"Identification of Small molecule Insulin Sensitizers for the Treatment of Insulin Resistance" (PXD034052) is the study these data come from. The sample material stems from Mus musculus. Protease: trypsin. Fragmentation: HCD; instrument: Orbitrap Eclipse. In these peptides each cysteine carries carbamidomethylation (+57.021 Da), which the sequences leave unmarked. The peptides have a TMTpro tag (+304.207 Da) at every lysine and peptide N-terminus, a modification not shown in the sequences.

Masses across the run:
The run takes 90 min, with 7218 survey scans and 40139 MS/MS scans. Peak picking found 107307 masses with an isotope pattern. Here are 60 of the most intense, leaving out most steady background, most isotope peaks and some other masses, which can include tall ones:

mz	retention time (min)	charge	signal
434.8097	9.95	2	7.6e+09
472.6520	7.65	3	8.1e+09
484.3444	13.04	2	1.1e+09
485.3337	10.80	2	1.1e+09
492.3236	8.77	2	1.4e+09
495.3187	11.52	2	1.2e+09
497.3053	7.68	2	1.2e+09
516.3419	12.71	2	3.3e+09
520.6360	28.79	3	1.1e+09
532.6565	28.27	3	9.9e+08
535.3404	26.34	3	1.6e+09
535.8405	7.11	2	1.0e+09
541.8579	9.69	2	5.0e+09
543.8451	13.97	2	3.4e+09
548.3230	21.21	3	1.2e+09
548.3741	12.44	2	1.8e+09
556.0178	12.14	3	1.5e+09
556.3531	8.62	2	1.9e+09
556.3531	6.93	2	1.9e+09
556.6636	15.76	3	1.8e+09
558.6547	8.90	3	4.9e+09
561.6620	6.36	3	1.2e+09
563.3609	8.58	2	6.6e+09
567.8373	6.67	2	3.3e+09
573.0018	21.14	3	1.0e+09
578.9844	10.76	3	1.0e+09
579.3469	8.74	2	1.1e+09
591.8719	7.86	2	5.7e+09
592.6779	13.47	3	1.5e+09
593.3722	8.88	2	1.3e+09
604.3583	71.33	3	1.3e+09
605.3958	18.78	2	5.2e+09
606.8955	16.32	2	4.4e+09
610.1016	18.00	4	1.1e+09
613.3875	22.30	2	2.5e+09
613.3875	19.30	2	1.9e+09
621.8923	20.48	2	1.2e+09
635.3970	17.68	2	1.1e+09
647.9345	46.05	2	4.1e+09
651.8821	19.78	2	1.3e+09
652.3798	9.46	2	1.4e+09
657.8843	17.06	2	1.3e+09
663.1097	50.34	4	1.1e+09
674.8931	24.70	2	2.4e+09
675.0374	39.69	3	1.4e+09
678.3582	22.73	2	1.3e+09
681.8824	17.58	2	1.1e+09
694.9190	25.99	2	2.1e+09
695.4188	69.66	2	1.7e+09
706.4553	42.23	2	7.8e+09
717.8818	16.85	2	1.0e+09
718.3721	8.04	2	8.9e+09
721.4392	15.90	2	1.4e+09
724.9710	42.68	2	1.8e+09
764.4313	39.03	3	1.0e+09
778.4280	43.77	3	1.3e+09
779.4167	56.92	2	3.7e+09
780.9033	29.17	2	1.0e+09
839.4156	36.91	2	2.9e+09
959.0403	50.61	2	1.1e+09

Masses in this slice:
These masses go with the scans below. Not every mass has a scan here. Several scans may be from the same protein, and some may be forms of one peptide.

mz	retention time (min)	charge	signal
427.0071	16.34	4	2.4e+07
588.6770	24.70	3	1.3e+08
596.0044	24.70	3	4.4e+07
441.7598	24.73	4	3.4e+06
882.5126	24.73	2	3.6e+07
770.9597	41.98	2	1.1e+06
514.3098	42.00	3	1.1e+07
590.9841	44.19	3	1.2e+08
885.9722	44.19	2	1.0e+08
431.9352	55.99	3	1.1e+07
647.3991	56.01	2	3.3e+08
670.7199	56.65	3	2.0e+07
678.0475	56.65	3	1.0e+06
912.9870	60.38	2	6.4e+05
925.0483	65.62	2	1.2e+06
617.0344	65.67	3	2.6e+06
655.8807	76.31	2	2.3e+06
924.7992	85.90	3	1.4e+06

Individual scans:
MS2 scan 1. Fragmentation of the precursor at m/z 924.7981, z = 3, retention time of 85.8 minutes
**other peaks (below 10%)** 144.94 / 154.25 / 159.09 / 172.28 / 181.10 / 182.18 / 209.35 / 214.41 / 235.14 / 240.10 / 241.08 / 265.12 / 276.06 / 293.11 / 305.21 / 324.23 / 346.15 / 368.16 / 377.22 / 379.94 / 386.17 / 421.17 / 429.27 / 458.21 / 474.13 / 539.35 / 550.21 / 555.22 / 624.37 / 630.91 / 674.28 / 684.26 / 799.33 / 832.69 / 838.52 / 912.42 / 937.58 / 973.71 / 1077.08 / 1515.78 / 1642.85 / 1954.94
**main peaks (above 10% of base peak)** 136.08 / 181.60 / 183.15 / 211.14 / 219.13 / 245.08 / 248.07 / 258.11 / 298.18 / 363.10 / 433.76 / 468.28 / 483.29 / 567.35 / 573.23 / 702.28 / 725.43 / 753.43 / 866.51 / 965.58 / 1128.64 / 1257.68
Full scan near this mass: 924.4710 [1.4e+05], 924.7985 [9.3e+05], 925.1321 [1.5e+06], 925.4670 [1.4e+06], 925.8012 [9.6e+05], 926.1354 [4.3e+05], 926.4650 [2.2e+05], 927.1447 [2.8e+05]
Likeliest peptide: YVWLVYEQEQPLSCDEPILS, 0.99
From: Phosphatidylethanolamine-binding protein 1 (Pebp1, P70296)
Explained peaks: immonium Y 136.08 | immonium W 159.09 | int PL-CO 183.15 | int PL 211.14 | y2 219.13 | int EQ-H2O 240.10 | int DE 245.08 | int SC 248.07 | int EQ 258.11 | int YE-CO 265.12 | int CD 276.06 | int YE 293.11 | int PLS 298.18 | whole tag 305.21 | int PIL 324.23 | int SCD 363.10 | int QEQ-H2O 368.16 | int QEQ 386.17 | int YEQ 421.17 | y4 429.27 | int PLSC 458.21 | b1 468.28 | a2 539.35 | int YEQE 550.21 | b2 567.35 | int PLSCD 573.23 | int PLSCDE 702.28 | a3 725.43 | b3 753.43 | a4 838.52 | b4 866.51 | a5 937.58 | b5 965.58 | b6 1128.64 | b7 1257.68 | b10 1642.85

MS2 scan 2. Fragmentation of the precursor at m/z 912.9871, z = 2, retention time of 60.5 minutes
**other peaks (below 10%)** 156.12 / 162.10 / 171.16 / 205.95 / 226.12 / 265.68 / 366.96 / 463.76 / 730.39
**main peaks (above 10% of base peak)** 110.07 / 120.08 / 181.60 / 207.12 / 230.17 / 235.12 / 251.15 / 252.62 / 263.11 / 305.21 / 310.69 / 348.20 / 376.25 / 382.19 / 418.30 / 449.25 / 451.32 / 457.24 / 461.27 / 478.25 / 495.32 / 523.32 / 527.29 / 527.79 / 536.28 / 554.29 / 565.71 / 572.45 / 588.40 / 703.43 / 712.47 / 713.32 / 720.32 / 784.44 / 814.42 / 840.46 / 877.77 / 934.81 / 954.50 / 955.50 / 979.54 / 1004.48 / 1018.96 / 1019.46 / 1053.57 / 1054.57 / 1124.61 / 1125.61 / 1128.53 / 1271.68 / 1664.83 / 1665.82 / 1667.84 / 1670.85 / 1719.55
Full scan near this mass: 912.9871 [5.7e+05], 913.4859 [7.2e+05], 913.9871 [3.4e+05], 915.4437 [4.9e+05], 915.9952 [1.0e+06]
Likeliest peptide: AFPYGNVAFPHLTS, 0.99
From: Pre-mRNA 3'-end-processing factor FIP1 (Fip1l1, Q9D824)
Explained peaks: immonium H 110.07 | immonium F 120.08 | whole tag 305.21 | int PHL 348.20 | b1 376.25 | int FPH 382.19 | int PHLT 449.25 | y4 457.24 | a2 495.32 | b2 523.32 | y5-H2O 536.28 | y5 554.29 | b5 840.46 | b6 954.50 | b6 isotope 955.50 | b7 1053.57 | b7 isotope 1054.57 | b8 1124.61 | b9 1271.68

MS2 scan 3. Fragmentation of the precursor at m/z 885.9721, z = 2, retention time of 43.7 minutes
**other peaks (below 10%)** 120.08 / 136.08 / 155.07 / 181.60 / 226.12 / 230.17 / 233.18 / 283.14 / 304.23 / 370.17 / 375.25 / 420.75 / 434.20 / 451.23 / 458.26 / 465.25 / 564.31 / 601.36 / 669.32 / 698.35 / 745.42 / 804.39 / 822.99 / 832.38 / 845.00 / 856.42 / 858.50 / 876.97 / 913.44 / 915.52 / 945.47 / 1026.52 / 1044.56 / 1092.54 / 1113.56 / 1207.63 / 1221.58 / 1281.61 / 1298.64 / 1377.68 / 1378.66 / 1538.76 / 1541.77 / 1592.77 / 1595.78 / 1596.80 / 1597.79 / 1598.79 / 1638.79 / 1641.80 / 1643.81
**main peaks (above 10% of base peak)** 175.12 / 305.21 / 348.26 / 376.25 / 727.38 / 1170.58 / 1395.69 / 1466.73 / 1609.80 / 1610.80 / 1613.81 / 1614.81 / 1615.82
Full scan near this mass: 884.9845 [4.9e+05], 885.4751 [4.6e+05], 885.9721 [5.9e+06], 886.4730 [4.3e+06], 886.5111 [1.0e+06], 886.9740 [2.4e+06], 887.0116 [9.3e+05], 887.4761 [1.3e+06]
Likeliest peptide: APQGSLGEYLFER, 0.99
From: Ferritin light chain 1 (Ftl1, P29391)
Explained peaks: immonium F 120.08 | immonium Y 136.08 | y1 175.12 | int PQ 226.12 | int PQG 283.14 | whole tag 305.21 | a1 348.26 | int PQGS 370.17 | b1 376.25 | y3-NH3 434.20 | y3 451.23 | y4 564.31 | b3 601.36 | y12 2+ 698.35 | y5 727.38 | b5 745.42 | y6 856.42 | b6 858.50 | precursor-H2O 2+ 876.97 | y7 913.44 | b7 915.52 | y8 1026.52 | b8 1044.56 | y9 1113.56 | y10 1170.58 | b9 1207.63 | y11-NH3 1281.61 | y11 1298.64 | y12-H2O 1377.68 | y12-NH3 1378.66 | y12 1395.69

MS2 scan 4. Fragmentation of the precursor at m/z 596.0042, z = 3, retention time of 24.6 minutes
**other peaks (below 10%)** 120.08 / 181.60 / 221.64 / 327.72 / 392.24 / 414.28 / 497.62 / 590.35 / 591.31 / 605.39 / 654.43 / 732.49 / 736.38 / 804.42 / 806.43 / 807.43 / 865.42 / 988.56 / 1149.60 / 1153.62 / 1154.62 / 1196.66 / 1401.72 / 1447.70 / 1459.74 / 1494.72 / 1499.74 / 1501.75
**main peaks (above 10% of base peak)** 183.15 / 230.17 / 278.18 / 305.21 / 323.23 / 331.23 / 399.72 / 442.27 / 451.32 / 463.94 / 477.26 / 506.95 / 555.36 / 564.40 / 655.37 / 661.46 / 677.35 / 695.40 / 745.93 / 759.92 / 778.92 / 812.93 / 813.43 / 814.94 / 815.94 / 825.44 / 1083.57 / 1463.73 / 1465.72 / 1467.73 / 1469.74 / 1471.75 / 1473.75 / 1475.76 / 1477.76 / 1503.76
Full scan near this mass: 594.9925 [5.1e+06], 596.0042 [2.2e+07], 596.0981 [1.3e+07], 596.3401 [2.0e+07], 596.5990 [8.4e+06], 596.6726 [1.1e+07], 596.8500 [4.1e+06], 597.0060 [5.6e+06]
Likeliest peptide: not identified

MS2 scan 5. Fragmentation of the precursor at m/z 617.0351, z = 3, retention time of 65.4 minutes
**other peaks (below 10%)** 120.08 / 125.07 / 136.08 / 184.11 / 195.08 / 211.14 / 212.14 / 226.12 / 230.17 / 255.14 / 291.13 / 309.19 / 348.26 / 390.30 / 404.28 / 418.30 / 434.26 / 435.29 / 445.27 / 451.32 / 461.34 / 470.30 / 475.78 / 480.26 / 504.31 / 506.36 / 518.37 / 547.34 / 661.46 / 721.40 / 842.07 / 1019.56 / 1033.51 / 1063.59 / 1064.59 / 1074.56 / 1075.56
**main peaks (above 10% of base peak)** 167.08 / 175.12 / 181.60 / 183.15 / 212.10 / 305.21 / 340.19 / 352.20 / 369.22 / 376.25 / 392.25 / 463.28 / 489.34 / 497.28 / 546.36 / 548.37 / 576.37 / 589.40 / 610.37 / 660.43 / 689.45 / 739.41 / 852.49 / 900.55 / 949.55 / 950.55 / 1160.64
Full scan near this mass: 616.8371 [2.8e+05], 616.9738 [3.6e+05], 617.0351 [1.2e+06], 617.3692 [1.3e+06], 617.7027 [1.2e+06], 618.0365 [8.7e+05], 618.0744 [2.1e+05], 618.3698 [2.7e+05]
Likeliest peptide: SALLPNPLELQPPR, 0.99
From: Phosphatidylinositol 3,4,5-trisphosphate 5-phosphatase 2 (Inppl1, Q6P549)
Explained peaks: y1 175.12 | int LP-CO 183.15 | int PN-CO 184.11 | int LP 211.14 | int PN 212.10 | int QP 226.12 | y2-NH3 255.14 | whole tag 305.21 | int PLE 340.19 | y3-NH3 352.20 | y3 369.22 | b1 392.25 | a2 435.29 | b2-H2O 445.27 | b2 463.28 | y4-NH3 480.26 | y4 497.28 | a3 548.37 | b3 576.37 | y5 610.37 | a4 661.46 | b4 689.45 | y6-H2O 721.40 | y6 739.41 | y7 852.49 | b6 900.55 | y8 949.55 | y9 1063.59 | y9 isotope 1064.59 | y10 1160.64

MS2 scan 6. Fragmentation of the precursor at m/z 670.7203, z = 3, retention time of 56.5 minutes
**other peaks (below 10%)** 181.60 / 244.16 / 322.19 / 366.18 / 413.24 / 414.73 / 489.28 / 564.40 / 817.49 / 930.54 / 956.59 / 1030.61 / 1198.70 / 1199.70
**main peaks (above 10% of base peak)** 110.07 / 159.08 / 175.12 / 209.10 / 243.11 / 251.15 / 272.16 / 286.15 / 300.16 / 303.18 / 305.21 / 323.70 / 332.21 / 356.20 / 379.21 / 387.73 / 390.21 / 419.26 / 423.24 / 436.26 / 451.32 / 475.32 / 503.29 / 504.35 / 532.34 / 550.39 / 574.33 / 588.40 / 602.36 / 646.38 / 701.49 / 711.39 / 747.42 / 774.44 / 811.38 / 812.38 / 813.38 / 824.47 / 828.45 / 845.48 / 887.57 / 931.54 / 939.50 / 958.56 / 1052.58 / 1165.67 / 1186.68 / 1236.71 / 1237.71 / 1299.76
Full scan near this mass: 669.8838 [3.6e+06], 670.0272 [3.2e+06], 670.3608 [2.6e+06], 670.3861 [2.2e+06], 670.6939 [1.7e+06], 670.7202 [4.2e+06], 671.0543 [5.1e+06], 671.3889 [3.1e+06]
Likeliest peptide: NLNQALLDLHALGSAR, 0.98
From: Ferritin light chain 1 (Ftl1, P29391)
Explained peaks: immonium H 110.07 | int SA 159.08 | y1 175.12 | int HA 209.10 | int NQ 243.11 | int LH 251.15 | whole tag 305.21 | int LHA 322.19 | y7 2+ 356.20 | int DLH 366.18 | int HALG 379.21 | y4 390.21 | int ALLD 413.24 | b1 419.26 | y5 503.29 | a2 504.35 | b2 532.34 | y6 574.33 | b3 646.38 | y7 711.39 | b4 774.44 | a5 817.49 | y8 824.47 | b5-NH3 828.45 | b5 845.48 | y9 939.50 | b6 958.56 | y10 1052.58 | y11 1165.67 | b8 1186.68 | y12 1236.71 | y12 isotope 1237.71 | b9 1299.76

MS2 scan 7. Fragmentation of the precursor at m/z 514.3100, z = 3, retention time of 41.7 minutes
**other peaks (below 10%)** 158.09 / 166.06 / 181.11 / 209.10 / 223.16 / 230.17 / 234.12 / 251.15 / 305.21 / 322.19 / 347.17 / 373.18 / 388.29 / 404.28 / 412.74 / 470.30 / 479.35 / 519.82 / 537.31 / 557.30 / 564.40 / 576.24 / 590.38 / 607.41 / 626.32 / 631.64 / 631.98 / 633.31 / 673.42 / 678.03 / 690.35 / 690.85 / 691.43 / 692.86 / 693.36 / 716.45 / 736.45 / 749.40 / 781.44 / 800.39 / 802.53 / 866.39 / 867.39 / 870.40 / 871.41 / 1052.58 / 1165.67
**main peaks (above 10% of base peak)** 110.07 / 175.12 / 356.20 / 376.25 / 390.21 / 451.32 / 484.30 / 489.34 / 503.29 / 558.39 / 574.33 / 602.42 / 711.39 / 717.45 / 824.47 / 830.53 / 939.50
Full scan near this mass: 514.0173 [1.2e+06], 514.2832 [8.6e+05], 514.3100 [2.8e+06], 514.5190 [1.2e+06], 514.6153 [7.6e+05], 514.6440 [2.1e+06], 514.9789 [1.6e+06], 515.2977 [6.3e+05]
Relative to scan 6, the neutral mass is about 469.23 Da lighter. Shared peaks include scan 6's y5, y6, y7, y7 2+, y8, y9, y10 and y11. Moved by the same mass: scan 6's b5 to 376.25 (b1 here), b6 to 489.34 (b2 here), b8 to 717.45 (b4 here), b9 to 830.53 (b5 here).
Likeliest peptide: ALLDLHALGSAR, 0.99
From: Ferritin light chain 1 (Ftl1, P29391)
Explained peaks: immonium H 110.07 | y1-NH3 158.09 | y1 175.12 | int HA-CO 181.11 | int HA 209.10 | int LH-CO 223.16 | int LH 251.15 | whole tag 305.21 | int LHA 322.19 | y7 2+ 356.20 | y4-NH3 373.18 | b1 376.25 | y4 390.21 | y8 2+ 412.74 | b6 2+ 484.30 | b2 489.34 | y5 503.29 | b7 2+ 519.82 | y6-NH3 557.30 | y6 574.33 | b3 602.42 | y7 711.39 | b4 717.45 | a5 802.53 | y8 824.47 | b5 830.53 | y9 939.50 | y10 1052.58 | y11 1165.67

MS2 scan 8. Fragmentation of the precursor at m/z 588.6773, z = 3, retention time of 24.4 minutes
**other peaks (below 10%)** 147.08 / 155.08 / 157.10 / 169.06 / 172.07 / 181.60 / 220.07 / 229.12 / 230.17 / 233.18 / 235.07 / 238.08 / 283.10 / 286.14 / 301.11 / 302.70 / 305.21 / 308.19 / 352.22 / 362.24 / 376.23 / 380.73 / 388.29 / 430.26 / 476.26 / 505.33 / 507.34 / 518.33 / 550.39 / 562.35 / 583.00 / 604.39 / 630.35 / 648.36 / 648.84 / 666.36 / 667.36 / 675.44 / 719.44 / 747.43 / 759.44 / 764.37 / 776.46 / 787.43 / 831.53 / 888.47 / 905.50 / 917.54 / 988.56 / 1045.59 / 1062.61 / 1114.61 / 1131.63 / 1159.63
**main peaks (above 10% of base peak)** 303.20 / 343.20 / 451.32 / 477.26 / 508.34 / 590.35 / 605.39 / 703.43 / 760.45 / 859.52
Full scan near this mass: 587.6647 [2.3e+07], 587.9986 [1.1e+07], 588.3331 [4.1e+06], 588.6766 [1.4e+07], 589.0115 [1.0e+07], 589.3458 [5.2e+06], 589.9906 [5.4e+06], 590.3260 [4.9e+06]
Likeliest peptide: GDIIGVEGNPGK, 0.99
From: Lysine--tRNA ligase (Kars1, Q99MN1)
Explained peaks: int PG 155.08 | int GV 157.10 | int GN 172.07 | int DI 229.12 | int EGN-H2O 283.10 | int GVE 286.14 | int EGN 301.11 | y3 2+ 303.20 | whole tag 305.21 | b1 362.24 | y1 451.32 | b2 477.26 | y2 508.34 | a3 562.35 | precursor-NH3 3+ 583.00 | b3 590.35 | y3 605.39 | a4 675.44 | b4 703.43 | y4 719.44 | b5 760.45 | y5 776.46 | a6 831.53 | b6 859.52 | y6-NH3 888.47 | y6 905.50 | b7 988.56 | b8 1045.59 | a9 1131.63 | b9 1159.63

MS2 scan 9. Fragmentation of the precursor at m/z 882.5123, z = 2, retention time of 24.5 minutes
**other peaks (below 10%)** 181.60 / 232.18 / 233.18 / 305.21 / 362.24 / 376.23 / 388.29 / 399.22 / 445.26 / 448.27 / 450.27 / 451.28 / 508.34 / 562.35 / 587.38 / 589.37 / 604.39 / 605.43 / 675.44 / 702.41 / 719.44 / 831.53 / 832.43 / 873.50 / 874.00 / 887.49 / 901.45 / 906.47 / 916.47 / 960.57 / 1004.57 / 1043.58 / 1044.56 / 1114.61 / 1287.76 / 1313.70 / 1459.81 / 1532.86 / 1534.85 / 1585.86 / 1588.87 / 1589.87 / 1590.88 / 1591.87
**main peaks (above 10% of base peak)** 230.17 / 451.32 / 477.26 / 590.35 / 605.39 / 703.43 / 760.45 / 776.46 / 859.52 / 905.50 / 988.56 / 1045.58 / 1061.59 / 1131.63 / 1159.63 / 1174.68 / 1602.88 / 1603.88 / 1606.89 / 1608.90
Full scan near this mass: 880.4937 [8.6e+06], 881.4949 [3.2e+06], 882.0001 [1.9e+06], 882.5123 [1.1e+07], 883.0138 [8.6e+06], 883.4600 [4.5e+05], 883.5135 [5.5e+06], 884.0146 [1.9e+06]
Same neutral mass as scan 8, at another charge and at about the same time. Recurring here: that scan's b8, b9, y1, y2, y3, y4, y5 and y6.
Likeliest peptide: GDIIGVEGNPGK, 0.99
From: Lysine--tRNA ligase (Kars1, Q99MN1)
Explained peaks: whole tag 305.21 | b1 362.24 | int DIIG 399.22 | y1 451.32 | b2 477.26 | y2 508.34 | a3 562.35 | y3-H2O 587.38 | b3 590.35 | y3 605.39 | a4 675.44 | y4-NH3 702.41 | b4 703.43 | y4 719.44 | b5 760.45 | y5 776.46 | a6 831.53 | b6 859.52 | precursor-H2O 2+ 873.50 | precursor-NH3 2+ 874.00 | y6-H2O 887.49 | y6 905.50 | a7 960.57 | b7 988.56 | y7 1004.57 | y8-H2O 1043.58 | y8-NH3 1044.56 | b8 1045.58 | y8 1061.59 | a9 1131.63 | b9 1159.63 | y9 1174.68 | y10 1287.76 | b11 1313.70

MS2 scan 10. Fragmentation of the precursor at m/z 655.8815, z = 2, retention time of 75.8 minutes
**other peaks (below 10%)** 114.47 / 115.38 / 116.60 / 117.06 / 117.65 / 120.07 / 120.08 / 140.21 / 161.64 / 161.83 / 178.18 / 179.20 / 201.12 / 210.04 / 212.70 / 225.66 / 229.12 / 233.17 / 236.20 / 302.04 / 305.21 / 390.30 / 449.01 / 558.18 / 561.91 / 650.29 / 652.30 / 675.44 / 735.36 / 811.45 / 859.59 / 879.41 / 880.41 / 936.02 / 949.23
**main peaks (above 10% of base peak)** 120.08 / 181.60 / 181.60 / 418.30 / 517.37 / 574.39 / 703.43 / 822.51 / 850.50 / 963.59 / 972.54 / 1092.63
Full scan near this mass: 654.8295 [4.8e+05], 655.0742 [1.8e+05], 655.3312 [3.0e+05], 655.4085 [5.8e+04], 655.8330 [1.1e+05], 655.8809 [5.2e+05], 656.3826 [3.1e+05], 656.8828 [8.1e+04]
Likeliest peptide: LVGEFLEVT, 0.99
From: Lysine--tRNA ligase (Kars1, Q99MN1)
Explained peaks: y1 120.07 | immonium F 120.08 | y2-H2O 201.12 | int EV 229.12 | whole tag 305.21 | a1 390.30 | b1 418.30 | b2 517.37 | b3 574.39 | a4 675.44 | b4 703.43 | a5 822.51 | b5 850.50 | b6 963.59 | b7 1092.63

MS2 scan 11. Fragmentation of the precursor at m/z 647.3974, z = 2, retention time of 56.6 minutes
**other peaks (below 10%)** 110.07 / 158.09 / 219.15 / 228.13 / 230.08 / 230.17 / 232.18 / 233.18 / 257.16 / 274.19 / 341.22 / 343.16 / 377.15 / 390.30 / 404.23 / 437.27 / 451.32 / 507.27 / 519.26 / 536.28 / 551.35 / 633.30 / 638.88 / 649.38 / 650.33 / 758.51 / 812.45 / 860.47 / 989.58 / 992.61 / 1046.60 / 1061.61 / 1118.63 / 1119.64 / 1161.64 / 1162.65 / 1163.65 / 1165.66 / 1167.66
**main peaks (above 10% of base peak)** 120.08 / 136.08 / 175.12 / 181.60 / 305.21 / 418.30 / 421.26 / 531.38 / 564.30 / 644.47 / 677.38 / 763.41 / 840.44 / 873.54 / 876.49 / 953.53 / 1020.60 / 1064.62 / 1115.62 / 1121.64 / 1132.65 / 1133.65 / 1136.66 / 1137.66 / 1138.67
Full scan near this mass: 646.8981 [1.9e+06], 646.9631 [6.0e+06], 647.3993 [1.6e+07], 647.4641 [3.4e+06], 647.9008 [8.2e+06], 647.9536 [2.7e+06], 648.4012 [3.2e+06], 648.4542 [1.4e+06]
Likeliest peptide: LILNDFVR, 0.99
From: Lysine--tRNA ligase (Kars1, Q99MN1)
Explained peaks: immonium F 120.08 | y1-NH3 158.09 | y1 175.12 | y2-NH3 257.16 | y2 274.19 | whole tag 305.21 | int ILN 341.22 | int LND 343.16 | int NDF 377.15 | a1 390.30 | y3-NH3 404.23 | b1 418.30 | y3 421.26 | y4-NH3 519.26 | b2 531.38 | y4 536.28 | y5-NH3 633.30 | precursor-NH3 2+ 638.88 | b3 644.47 | y5 650.33 | b4 758.51 | y6 763.41 | b5 873.54 | y7 876.49 | a6 992.61 | b6 1020.60

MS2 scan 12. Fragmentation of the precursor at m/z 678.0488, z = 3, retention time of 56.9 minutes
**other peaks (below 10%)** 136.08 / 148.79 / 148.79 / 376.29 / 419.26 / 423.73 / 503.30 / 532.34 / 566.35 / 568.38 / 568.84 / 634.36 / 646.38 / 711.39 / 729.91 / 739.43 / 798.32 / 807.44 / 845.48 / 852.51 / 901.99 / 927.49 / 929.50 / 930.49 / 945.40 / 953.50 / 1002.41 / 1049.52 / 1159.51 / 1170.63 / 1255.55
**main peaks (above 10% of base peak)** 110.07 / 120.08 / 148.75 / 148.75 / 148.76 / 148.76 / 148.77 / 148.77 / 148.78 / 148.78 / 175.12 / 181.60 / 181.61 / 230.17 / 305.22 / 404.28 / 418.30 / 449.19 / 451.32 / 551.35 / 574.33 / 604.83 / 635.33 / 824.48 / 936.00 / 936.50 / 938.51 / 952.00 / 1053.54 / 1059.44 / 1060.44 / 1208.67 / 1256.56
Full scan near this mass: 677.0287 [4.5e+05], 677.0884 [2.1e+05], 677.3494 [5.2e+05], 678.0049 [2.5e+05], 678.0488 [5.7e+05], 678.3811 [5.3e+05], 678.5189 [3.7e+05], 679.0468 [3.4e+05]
Relative to scan 6, the neutral mass is about 21.99 Da heavier. Shared peaks include scan 6's b2, b3, b5, y1, y5, y6, y7 and y8. Moved by the same mass: that scan's b8 to 1208.67.
Likeliest peptide: NLNQALLDLHALGSAR and a sodium ion in place of a proton (+21.982 Da), position not fixed by the fragments, 0.90
From: Ferritin light chain 1 (Ftl1, P29391)
Explained peaks: immonium H 110.07 | y1 175.12 | whole tag 305.22 | b1 419.26 | y5 503.30 | b2 532.34 | y6 574.33 | b3 646.38 | y7 711.39 | b10 2+ 729.91 | y15 2+ 807.44 | y8 824.48 | b5 845.48 | y11-NH3 1170.63 | b8 1208.67

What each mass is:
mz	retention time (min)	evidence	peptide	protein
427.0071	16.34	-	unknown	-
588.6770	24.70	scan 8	GDIIGVEGNPGK	Kars1
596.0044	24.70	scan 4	unknown	-
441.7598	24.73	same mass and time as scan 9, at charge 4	GDIIGVEGNPGK	Kars1
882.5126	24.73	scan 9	GDIIGVEGNPGK	Kars1
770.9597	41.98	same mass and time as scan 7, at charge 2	ALLDLHALGSAR	Ftl1
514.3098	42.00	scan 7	ALLDLHALGSAR	Ftl1
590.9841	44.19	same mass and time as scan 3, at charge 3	APQGSLGEYLFER	Ftl1
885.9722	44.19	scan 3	APQGSLGEYLFER	Ftl1
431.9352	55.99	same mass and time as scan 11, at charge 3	LILNDFVR	Kars1
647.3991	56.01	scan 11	LILNDFVR	Kars1
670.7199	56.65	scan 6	NLNQALLDLHALGSAR	Ftl1
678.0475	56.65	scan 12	NLNQALLDLHALGSAR and a sodium ion in place of a proton (+21.982 Da), position not fixed by the fragments	Ftl1
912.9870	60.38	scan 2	AFPYGNVAFPHLTS	Fip1l1
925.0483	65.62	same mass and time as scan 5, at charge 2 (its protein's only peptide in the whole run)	SALLPNPLELQPPR	Inppl1 (rests on one peptide)
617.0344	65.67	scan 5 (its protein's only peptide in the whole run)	SALLPNPLELQPPR	Inppl1 (rests on one peptide)
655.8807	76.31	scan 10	LVGEFLEVT	Kars1
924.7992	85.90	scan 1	YVWLVYEQEQPLSCDEPILS	Pebp1

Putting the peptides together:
- Scans 3, 6, 7 and 12: 3 peptides of Ferritin light chain 1 (Ftl1, P29391). These scans cover residues 106-121 and 165-177 of its 183 residues.
- Scans 8, 9, 10 and 11: 3 peptides of Lysine--tRNA ligase (Kars1, Q99MN1). These scans cover residues 177-188, 232-239 and 445-453 of its 595 residues.